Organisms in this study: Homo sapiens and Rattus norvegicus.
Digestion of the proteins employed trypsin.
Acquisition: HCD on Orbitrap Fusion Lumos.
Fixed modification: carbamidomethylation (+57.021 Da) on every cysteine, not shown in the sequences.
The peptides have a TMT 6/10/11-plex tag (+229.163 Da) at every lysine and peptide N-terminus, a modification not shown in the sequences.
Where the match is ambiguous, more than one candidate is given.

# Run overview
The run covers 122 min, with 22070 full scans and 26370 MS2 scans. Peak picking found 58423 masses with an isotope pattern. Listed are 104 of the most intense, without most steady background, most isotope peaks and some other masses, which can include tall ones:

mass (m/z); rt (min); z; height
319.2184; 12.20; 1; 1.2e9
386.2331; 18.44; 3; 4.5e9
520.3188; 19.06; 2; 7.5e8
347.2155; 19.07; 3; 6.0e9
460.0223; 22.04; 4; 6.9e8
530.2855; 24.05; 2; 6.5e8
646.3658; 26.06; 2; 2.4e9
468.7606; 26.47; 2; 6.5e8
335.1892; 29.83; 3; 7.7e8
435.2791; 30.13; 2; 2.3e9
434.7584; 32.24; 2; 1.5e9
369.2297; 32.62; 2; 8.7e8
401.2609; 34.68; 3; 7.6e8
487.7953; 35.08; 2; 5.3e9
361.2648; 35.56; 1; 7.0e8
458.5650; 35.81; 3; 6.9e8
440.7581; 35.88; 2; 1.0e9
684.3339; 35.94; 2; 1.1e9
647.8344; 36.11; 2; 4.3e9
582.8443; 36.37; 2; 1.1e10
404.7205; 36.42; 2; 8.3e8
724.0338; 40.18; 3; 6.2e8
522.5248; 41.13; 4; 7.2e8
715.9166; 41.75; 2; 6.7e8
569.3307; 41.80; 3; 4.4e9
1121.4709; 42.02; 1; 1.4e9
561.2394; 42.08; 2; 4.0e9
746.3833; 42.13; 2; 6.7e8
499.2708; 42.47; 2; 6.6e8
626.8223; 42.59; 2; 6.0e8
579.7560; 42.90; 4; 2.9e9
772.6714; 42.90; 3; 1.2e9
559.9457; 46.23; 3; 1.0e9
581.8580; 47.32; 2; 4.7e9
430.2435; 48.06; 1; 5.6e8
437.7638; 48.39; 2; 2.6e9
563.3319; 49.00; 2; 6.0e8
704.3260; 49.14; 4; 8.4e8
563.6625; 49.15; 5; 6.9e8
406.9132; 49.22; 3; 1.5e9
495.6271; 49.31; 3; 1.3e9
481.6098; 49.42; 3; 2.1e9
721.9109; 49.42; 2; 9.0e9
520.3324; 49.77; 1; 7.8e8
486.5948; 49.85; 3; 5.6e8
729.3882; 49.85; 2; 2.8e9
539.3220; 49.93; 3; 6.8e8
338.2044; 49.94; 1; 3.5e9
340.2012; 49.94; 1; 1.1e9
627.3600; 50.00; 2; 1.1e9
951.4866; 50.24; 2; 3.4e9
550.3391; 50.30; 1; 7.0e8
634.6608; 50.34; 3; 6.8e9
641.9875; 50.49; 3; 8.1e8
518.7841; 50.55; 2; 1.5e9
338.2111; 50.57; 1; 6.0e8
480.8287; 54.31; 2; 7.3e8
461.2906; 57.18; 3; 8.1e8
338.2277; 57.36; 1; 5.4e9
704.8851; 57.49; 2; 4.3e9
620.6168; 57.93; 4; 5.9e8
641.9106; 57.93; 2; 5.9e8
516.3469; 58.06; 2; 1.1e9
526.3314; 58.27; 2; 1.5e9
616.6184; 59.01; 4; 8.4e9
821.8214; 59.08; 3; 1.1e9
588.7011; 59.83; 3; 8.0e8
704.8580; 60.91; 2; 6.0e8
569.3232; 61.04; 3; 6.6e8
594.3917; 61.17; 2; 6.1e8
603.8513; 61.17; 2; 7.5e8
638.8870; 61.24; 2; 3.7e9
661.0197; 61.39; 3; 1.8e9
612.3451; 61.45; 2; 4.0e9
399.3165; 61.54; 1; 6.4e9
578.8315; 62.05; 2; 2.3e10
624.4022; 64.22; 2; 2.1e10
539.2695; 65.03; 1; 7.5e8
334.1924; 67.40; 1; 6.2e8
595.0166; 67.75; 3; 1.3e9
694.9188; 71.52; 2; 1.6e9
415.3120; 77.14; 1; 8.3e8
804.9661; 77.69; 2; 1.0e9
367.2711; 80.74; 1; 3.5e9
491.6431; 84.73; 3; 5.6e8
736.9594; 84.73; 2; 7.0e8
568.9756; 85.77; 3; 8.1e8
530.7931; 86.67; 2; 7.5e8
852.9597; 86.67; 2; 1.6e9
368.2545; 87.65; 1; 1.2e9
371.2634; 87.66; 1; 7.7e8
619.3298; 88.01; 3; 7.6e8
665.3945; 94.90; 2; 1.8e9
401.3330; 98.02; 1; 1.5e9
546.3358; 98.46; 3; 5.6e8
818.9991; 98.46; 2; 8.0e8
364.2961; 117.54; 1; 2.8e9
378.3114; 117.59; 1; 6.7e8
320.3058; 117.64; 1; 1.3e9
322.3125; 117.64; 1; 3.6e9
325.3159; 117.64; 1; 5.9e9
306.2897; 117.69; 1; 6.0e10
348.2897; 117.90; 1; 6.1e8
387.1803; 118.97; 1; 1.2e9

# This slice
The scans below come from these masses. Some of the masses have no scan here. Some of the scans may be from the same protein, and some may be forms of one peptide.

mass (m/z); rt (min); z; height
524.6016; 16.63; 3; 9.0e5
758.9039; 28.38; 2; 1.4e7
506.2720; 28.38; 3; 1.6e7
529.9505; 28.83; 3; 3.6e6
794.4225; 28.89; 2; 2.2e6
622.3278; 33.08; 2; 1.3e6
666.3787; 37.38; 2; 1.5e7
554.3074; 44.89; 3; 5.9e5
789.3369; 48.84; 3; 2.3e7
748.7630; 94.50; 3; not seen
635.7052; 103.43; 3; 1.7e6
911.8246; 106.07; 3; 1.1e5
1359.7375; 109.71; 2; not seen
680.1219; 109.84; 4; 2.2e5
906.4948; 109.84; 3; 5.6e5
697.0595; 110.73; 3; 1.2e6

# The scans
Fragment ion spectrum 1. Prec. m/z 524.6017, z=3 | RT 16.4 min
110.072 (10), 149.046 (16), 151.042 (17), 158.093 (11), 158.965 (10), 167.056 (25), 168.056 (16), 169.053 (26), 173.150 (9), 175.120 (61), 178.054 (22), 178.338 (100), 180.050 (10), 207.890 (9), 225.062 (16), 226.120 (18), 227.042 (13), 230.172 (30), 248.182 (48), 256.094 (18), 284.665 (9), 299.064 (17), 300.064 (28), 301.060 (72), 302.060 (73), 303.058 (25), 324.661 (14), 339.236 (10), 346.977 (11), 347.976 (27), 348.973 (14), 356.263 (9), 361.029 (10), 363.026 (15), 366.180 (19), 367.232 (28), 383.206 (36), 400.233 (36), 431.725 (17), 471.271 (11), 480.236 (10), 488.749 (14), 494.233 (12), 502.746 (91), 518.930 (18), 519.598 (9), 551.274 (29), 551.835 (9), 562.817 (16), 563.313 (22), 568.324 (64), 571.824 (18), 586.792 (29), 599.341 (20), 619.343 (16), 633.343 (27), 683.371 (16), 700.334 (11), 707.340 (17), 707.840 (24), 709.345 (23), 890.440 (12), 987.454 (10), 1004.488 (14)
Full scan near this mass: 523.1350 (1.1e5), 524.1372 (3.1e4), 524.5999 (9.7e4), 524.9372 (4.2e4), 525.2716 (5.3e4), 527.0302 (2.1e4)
First choice: TRECNNPAPQR (very high, 99%)
From: Complement component C6 (C6, P13671, Homo sapiens)
Peak assignments:
mz,ion
158.093,y1-NH3
175.120,y1
230.172,tag ion
284.665,y5^2
383.206,y3-NH3
400.233,y3
471.271,y4
494.233,b6-NH3^2
502.746,b6^2
518.930,prec-NH3^3
551.274,b7^2
568.324,y5
586.792,b8^2
599.341,b3-NH3
890.440,b5
987.454,b6-NH3
1004.488,b6

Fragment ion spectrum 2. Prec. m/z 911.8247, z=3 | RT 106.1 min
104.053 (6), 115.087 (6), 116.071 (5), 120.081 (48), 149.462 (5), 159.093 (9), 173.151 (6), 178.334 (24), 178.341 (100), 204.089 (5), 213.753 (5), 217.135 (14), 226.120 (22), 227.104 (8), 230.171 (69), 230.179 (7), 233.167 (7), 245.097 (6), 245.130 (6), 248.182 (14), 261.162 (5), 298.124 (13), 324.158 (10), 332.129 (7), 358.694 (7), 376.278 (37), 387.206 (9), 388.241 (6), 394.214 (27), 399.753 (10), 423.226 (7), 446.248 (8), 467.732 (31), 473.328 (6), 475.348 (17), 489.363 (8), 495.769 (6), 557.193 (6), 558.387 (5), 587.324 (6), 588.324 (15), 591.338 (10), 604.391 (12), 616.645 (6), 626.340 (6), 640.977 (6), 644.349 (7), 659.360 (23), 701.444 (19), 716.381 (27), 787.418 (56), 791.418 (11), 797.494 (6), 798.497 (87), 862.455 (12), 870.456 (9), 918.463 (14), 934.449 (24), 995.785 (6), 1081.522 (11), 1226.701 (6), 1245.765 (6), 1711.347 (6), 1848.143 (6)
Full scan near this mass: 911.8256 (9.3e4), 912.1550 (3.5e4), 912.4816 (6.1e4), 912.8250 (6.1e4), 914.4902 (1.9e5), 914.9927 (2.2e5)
First choice: GTEAAGAM(+15.99)FLEAIPMSIPPEVK (very high, 99%)
From: Alpha-1-antitrypsin (SERPINA1, P01009, Homo sapiens)
Peak assignments:
mz,ion
104.053,immonium M
120.081,immonium F
227.104,int(PE)
230.171,tag ion
233.167,int(FL-CO)
261.162,int(FL)
324.158,int(PPE)
376.278,y1
388.241,b2
399.753,y5^2
423.226,int(PPEV)
475.348,y2
588.324,b4
604.391,y3
659.360,b5
701.444,y4
716.381,b6
787.418,b7
798.497,y5
870.456,b8-CH4SO
934.449,b8
1081.522,b9
1226.701,y9

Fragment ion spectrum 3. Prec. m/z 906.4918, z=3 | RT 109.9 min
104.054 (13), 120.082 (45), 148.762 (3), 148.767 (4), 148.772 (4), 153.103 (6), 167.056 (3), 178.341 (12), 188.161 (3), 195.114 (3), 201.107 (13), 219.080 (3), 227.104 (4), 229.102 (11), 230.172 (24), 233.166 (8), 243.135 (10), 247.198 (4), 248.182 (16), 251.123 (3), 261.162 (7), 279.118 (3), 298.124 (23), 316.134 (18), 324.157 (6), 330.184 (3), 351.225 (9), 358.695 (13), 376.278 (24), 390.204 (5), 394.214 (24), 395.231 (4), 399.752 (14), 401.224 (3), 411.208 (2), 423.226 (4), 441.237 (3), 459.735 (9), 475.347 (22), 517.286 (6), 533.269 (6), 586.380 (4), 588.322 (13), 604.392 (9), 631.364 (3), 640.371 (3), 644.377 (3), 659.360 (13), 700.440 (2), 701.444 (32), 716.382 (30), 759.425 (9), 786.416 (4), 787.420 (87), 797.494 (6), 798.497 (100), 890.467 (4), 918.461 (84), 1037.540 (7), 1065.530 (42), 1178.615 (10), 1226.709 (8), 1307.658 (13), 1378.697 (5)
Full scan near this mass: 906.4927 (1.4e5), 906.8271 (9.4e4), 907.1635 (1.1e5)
Compared with scan 2, this peptide measures about 16.00 Da lighter. The peaks in common include scan 2's b7, y1, y2, y3, y4, y5, y5^2 and y9. Shifted by that mass: that scan's b8 to 918.461, b9 to 1065.530.
First choice: GTEAAGAMFLEAIPMSIPPEVK (very high, 99%)
From: Alpha-1-antitrypsin (SERPINA1, P01009, Homo sapiens)
Peak assignments:
mz,ion
104.054,immonium M
120.082,immonium F
195.114,int(PP)
201.107,int(PM-CO)
219.080,int(MS)
227.104,int(PE)
229.102,int(PM)
230.172,tag ion
233.166,int(FL-CO)
243.135,int(LE)
251.123,int(MF-CO)
261.162,int(FL)
279.118,int(MF)
298.124,int(PMS-H2O)
316.134,int(PMS)
324.157,int(PPE)
351.225,y4^2
376.278,y1
390.204,int(FLE)
395.231,int(SIPP)
399.752,y5^2
423.226,int(PPEV)
475.347,y2
517.286,b3
586.380,y3-H2O
588.322,b4
604.392,y3
631.364,a5
659.360,b5
701.444,y4
716.382,b6
759.425,a7
787.420,b7
798.497,y5
890.467,a8
918.461,b8
1037.540,a9
1065.530,b9
1178.615,b10
1226.709,y9
1307.658,b11
1378.697,b12

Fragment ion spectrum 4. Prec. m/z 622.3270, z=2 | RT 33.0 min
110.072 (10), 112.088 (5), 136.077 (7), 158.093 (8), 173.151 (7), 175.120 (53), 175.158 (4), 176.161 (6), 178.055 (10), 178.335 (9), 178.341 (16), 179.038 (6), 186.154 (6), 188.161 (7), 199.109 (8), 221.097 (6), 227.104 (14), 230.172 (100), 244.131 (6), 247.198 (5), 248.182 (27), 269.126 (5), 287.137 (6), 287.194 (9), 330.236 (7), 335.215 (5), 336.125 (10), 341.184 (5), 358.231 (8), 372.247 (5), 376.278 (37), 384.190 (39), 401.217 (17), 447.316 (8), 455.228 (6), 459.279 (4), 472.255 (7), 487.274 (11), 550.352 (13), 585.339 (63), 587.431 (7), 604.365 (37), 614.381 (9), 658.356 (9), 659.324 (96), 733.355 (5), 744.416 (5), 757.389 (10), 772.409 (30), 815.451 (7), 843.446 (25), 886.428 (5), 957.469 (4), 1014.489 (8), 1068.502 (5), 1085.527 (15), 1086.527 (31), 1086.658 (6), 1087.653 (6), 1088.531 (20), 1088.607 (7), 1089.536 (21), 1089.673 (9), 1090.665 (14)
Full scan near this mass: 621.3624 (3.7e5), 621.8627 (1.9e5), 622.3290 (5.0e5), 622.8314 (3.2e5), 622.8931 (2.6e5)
First choice: GAEGDLAPER (very high, 99%)
From: Papilin (PAPLN, O95428, Homo sapiens)
Peak assignments:
mz,ion
112.088,immonium R-NH3
158.093,y1-NH3
175.120,y1
199.109,int(PE-CO)
227.104,int(PE)
230.172,tag ion
287.137,y2-NH3
287.194,b1
330.236,a2
358.231,b2
384.190,y3-NH3
401.217,y3
455.228,y4-NH3
459.279,a3
472.255,y4
487.274,b3
585.339,y5
659.324,b5
744.416,a6
757.389,y7
772.409,b6
815.451,a7
843.446,b7
886.428,y8
957.469,y9

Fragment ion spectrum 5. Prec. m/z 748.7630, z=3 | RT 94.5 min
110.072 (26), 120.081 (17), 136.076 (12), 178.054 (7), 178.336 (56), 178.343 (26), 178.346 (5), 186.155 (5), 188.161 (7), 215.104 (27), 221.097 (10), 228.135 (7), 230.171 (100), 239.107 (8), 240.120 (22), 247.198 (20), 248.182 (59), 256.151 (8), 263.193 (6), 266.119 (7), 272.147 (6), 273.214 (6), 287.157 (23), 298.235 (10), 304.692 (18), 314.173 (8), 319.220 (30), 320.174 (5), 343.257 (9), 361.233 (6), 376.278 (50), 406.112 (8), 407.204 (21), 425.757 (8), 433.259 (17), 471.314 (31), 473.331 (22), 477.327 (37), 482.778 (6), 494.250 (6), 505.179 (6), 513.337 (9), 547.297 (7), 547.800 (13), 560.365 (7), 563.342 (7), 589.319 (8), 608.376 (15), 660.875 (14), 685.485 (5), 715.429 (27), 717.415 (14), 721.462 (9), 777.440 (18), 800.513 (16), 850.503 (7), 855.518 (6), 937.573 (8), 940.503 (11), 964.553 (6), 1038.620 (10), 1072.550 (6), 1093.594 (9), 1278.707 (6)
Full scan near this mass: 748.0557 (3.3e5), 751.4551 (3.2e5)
First choice: LQHLENELTHD(-18.01)IITK (low, 45%) / LQHLENELTHDIIT(-18.01)K (very low, 5%) / something unlisted (low, 50%)
Localization is not certain.
From: Alpha-1-antitrypsin (SERPINA1, P01009, Homo sapiens), if the peptide is right
Peak assignments under the best match:
mz,ion
110.072,immonium H
230.171,tag ion
304.692,b3^2
343.257,b1
361.233,b4^2
376.278,y1
425.757,b5^2
471.314,b2
477.327,y2
482.778,b6^2
547.297,b7^2
608.376,b3
685.485,y4-H2O
721.462,b4
800.513,y5
850.503,b5
937.573,y6
964.553,b6
1038.620,y7
1093.594,b7

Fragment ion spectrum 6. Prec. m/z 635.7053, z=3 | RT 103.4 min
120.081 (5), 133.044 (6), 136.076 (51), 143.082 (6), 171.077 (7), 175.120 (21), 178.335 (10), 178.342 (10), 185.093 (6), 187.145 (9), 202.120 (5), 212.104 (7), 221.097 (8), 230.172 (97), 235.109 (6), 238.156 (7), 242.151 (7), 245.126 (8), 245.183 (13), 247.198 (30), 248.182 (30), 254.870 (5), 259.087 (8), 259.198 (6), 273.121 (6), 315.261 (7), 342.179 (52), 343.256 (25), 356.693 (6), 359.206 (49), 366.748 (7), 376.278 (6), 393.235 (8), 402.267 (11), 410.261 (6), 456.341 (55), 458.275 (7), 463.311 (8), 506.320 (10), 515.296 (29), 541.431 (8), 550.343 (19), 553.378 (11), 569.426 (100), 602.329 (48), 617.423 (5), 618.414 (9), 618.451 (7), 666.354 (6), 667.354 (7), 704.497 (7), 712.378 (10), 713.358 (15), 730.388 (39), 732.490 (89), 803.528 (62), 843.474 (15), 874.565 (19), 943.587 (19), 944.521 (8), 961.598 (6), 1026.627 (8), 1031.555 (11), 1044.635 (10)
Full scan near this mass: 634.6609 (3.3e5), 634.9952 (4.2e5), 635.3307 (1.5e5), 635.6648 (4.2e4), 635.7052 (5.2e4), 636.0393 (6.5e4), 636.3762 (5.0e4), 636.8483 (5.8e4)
First choice: LLIYAASTLQSGVPSR (very high, 99%)
From: Immunoglobulin kappa variable 1-27 (IGKV1-27, A0A075B6S5, Homo sapiens) (or a close relative)
Peak assignments:
mz,ion
136.076,immonium Y
143.082,int(AA)
175.120,y1
185.093,int(PS)
230.172,tag ion
235.109,int(YA)
242.151,int(LQ)
245.126,y2-NH3
273.121,int(QSG)
315.261,a1
342.179,y3-NH3
343.256,b1
356.693,y7-H2O^2
359.206,y3
456.341,b2
458.275,y4
515.296,y5
541.431,a3
569.426,b3
602.329,y6
704.497,a4
712.378,y7-H2O
713.358,y7-NH3
730.388,y7
732.490,b4
803.528,b5
843.474,y8
874.565,b6
943.587,b7-H2O
944.521,y9
961.598,b7
1031.555,y10
1044.635,b8-H2O

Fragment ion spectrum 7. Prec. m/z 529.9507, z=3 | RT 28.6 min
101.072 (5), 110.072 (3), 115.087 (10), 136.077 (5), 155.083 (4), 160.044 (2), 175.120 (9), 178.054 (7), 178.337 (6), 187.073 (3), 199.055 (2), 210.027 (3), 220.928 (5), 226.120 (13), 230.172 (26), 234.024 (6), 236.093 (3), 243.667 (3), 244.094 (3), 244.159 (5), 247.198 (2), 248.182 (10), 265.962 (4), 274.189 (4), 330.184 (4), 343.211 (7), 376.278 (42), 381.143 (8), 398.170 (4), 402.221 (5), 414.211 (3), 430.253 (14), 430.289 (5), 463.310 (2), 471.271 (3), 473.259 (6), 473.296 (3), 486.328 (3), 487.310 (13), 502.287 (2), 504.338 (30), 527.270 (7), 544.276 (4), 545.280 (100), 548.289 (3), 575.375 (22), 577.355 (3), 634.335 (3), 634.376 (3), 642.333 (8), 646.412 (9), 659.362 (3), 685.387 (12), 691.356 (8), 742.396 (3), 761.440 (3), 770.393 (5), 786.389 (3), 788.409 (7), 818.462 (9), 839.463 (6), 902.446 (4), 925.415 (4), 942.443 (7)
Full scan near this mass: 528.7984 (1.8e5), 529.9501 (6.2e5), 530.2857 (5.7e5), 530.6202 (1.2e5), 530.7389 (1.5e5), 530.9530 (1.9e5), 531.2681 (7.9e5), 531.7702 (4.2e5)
First choice: AEDPQGDAAQK (very high, 99%)
From: Alpha-1-antitrypsin (SERPINA1, P01009, Homo sapiens)
Peak assignments:
mz,ion
101.072,immonium Q
187.073,int(DA)
226.120,int(PQ)
230.172,tag ion
244.094,int(GDA)
244.159,y2-NH3^2
376.278,y1
398.170,int(DPQG)
430.253,b2
486.328,y2-H2O
487.310,y2-NH3
504.338,y2
527.270,b3-H2O
545.280,b3
575.375,y3
642.333,b4
646.412,y4
742.396,a5
761.440,y5
770.393,b5
818.462,y6
925.415,b7-NH3
942.443,b7

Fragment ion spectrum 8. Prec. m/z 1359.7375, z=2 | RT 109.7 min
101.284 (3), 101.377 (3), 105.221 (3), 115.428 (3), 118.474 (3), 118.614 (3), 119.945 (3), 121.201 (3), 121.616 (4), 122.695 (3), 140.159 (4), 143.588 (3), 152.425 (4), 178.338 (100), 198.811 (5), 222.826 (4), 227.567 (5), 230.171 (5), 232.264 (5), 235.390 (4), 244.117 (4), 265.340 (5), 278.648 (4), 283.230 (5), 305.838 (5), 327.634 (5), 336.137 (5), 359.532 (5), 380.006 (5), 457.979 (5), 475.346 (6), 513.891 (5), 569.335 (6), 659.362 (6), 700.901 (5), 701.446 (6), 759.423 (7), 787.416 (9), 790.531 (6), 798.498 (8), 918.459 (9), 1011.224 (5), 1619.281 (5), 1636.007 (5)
First choice: GTEAAGAMFLEAIPMSIPPEVK isolated at M+1 (high, 85%) / something unlisted (very low, 15%)
From: Alpha-1-antitrypsin (SERPINA1, P01009, Homo sapiens)
Peak assignments:
mz,ion
230.171,tag ion
475.346,y2
659.362,b5
701.446,y4
759.423,a7
787.416,b7
798.498,y5
918.459,b8

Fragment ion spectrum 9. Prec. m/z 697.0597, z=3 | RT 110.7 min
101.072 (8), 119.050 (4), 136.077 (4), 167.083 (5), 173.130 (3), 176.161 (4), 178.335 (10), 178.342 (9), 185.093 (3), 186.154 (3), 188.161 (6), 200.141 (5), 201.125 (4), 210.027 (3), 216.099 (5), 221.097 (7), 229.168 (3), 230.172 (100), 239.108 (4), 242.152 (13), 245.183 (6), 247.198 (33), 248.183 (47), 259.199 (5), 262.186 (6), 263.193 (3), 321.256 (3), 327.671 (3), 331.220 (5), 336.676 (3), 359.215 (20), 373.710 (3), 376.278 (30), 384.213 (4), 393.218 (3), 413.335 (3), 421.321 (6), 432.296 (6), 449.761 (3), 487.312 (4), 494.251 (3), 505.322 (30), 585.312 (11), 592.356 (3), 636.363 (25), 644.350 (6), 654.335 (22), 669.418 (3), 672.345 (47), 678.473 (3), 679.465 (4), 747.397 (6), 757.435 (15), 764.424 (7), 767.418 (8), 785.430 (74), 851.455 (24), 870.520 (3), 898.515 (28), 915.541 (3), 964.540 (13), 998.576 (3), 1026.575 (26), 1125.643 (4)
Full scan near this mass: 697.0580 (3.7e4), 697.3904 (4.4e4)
First choice: EPESILQVLSQMEK (very high, 99%)
From: Aspartate aminotransferase, cytoplasmic (GOT1, P17174, Homo sapiens)
Peak assignments:
mz,ion
101.072,immonium Q
173.130,int(SI-CO)
201.125,int(SI)
216.099,int(SQ)
230.172,tag ion
242.152,int(LQ)
331.220,a1
359.215,b1
373.710,y4-H2O^2
376.278,y1
487.312,y2-H2O
505.322,y2
585.312,b3
636.363,y3
644.350,a4
654.335,b4-H2O
672.345,b4
747.397,y4-NH3
757.435,a5
764.424,y4
767.418,b5-H2O
785.430,b5
851.455,y5
870.520,a6
898.515,b6
964.540,y6
998.576,a7
1026.575,b7
1125.643,b8

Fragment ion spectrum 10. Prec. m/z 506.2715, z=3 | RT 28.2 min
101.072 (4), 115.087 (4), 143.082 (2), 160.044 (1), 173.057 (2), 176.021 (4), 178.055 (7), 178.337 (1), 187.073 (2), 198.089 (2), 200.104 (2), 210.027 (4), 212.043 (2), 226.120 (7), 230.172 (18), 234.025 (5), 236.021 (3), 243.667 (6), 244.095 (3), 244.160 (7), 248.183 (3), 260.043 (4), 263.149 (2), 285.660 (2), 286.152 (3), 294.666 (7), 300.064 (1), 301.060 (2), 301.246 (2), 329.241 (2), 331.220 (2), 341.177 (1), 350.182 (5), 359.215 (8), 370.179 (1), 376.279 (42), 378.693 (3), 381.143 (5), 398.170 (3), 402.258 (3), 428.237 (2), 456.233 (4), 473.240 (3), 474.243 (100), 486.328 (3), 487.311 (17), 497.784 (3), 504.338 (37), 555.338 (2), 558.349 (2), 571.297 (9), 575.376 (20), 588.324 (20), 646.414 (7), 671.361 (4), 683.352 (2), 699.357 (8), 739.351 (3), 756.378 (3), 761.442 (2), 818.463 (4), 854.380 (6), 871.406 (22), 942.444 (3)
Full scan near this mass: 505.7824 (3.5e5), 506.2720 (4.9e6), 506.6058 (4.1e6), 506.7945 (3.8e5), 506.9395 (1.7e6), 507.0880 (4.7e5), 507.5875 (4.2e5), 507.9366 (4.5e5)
Relative to scan 7, the neutral mass is about 71.04 Da lighter. Shared peaks include scan 7's y1, y2, y3, y4, y5 and y6. Shifted by that mass: scan 7's b2 to 359.215 (b1 here), b3 to 474.243 (b2 here), b4 to 571.297 (b3 here), b5 to 699.357 (b4 here), b7 to 871.406 (b6 here).
First choice: EDPQGDAAQK (very high, 99%)
From: Alpha-1-antitrypsin (SERPINA1, P01009, Homo sapiens)
Peak assignments:
mz,ion
101.072,immonium Q
115.087,int(AA-CO)
143.082,int(AA)
173.057,int(GD)
187.073,int(DA)
200.104,int(AQ)
226.120,int(PQ)
230.172,tag ion
244.095,int(GDA)
244.160,y2-NH3^2
331.220,a1
359.215,b1
376.279,y1
398.170,int(DPQG)
456.233,b2-H2O
474.243,b2
486.328,y2-H2O
487.311,y2-NH3
504.338,y2
558.349,y3-NH3
571.297,b3
575.376,y3
646.414,y4
671.361,a4
699.357,b4
739.351,b5-NH3
756.378,b5
761.442,y5
818.463,y6
854.380,b6-NH3
871.406,b6
942.444,b7

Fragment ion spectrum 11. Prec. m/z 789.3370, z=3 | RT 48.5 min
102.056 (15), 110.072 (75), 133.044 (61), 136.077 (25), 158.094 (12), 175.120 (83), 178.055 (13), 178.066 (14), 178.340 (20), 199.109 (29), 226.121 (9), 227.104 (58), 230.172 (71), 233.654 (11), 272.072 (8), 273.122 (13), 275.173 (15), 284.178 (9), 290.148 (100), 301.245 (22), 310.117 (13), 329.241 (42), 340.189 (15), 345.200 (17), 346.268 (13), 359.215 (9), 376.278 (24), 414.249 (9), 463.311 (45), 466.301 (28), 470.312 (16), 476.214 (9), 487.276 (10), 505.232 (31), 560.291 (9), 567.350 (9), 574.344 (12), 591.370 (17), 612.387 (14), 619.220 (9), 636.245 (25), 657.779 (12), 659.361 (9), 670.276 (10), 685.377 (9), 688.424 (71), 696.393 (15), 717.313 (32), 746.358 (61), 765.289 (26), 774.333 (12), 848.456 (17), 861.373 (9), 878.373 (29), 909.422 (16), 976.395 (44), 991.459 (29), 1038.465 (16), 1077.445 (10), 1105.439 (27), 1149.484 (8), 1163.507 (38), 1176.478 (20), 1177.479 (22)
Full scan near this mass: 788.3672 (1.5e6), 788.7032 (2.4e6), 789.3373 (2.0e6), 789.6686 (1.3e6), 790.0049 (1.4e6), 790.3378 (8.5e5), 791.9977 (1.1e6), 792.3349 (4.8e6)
First choice: none found

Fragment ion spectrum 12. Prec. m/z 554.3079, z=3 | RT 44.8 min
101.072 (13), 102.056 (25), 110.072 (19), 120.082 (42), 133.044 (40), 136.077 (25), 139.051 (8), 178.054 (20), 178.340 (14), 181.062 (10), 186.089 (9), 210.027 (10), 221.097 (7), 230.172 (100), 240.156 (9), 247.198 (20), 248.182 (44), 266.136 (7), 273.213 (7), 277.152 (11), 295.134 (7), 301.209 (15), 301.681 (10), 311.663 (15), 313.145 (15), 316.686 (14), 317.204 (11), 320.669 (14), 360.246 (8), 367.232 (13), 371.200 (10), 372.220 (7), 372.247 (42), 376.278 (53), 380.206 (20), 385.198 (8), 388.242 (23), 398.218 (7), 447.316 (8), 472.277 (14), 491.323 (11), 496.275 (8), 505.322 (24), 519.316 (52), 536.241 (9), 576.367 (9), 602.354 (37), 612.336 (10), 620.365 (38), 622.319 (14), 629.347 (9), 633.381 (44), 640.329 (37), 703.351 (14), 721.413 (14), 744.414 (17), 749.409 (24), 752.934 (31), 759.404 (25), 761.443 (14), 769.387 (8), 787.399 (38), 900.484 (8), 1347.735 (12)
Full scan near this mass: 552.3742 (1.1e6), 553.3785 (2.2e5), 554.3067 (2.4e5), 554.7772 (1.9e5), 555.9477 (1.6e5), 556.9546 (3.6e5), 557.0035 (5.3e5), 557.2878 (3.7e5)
First choice: HEGSFIQGAEK (very high, 99%)
From: Complement component C6 (C6, P13671, Homo sapiens)
Peak assignments:
mz,ion
101.072,immonium Q
102.056,immonium E
110.072,immonium H
120.082,immonium F
230.172,tag ion
277.152,b3^2
311.663,b4-H2O^2
320.669,b4^2
367.232,b1
372.220,y5-H2O^2
376.278,y1
385.198,b5-H2O^2
496.275,b2
505.322,y2
612.336,a4
622.319,b4-H2O
633.381,y4
640.329,b4
744.414,y5-NH3
759.404,a5
761.443,y5
769.387,b5-H2O
787.399,b5
900.484,b6

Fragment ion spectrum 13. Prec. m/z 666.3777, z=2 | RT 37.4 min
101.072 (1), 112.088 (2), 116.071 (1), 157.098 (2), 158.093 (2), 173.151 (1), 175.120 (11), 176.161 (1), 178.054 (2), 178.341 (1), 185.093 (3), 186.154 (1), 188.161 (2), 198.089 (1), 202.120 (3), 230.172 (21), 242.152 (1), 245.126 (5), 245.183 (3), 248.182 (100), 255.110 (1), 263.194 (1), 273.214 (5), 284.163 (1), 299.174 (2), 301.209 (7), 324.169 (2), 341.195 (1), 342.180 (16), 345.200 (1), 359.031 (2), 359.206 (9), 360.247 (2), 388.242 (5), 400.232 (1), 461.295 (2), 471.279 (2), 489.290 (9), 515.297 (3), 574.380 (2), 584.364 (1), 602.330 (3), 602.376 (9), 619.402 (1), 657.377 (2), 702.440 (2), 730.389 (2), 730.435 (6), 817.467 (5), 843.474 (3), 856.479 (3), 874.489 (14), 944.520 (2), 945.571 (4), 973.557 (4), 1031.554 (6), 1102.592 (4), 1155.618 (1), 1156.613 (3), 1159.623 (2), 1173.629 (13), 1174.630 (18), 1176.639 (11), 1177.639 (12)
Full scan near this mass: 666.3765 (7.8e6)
Against scan 6, this peptide measures about 573.35 Da lighter. Shared peaks include that scan's y1, y3, y5, y6, y7, y8, y9 and y10. Shifted by that mass: that scan's b6 to 301.209 (b1 here), b7 to 388.242 (b2 here).
First choice: ASTLQSGVPSR (very high, 99%)
From: Immunoglobulin kappa variable 1-27 (IGKV1-27, A0A075B6S5, Homo sapiens) (or a close relative)
Peak assignments:
mz,ion
101.072,immonium Q
112.088,immonium R-NH3
158.093,y1-NH3
175.120,y1
230.172,tag ion
245.126,y2-NH3
273.214,a1
284.163,int(VPS)
301.209,b1
341.195,y3-H2O
342.180,y3-NH3
359.206,y3
360.247,a2
388.242,b2
461.295,a3
471.279,b3-H2O
489.290,b3
515.297,y5
574.380,a4
584.364,b4-H2O
602.330,y6
602.376,b4
657.377,prec-H2O^2
702.440,a5
730.389,y7
730.435,b5
817.467,b6
843.474,y8
856.479,b7-H2O
874.489,b7
944.520,y9
973.557,b8
1031.554,y10

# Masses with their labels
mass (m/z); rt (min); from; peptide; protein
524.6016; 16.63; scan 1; TRECNNPAPQR; C6
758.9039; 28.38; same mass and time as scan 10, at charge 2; EDPQGDAAQK; SERPINA1
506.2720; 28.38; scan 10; EDPQGDAAQK; SERPINA1
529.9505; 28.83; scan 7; AEDPQGDAAQK; SERPINA1
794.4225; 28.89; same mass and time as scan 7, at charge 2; AEDPQGDAAQK; SERPINA1
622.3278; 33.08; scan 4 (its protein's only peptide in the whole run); GAEGDLAPER; PAPLN (rests on one peptide)
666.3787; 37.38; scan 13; ASTLQSGVPSR; IGKV1-27 (or a close relative)
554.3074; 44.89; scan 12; HEGSFIQGAEK; C6
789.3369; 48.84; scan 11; unassigned; -
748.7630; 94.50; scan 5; LQHLENELTHD(-18.01)IITK (only a guess); SERPINA1, if the peptide is right
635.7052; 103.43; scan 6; LLIYAASTLQSGVPSR; IGKV1-27 (or a close relative)
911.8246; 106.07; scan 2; GTEAAGAM(+15.99)FLEAIPMSIPPEVK; SERPINA1
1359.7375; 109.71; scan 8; GTEAAGAMFLEAIPMSIPPEVK isolated at M+1; SERPINA1
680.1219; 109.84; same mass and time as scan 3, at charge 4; GTEAAGAMFLEAIPMSIPPEVK; SERPINA1
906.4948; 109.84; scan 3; GTEAAGAMFLEAIPMSIPPEVK; SERPINA1
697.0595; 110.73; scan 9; EPESILQVLSQMEK; GOT1

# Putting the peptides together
- Scans 1 and 12: 2 peptides of Complement component C6 (C6, P13671, Homo sapiens). These scans cover residues 429-439 and 586-596 of its 934 residues.
- Scans 2, 3, 7, 8 and 10: 3 peptides of Alpha-1-antitrypsin (SERPINA1, P01009, Homo sapiens). These scans cover residues 24-34 and 368-389 of its 418 residues. Scan 5 may belong here too.
- Scans 6 and 13: 2 peptides of Immunoglobulin kappa variable 1-27 (IGKV1-27, A0A075B6S5, Homo sapiens). These scans cover residues 68-83 of its 117 residues. Each could also come from a close relative.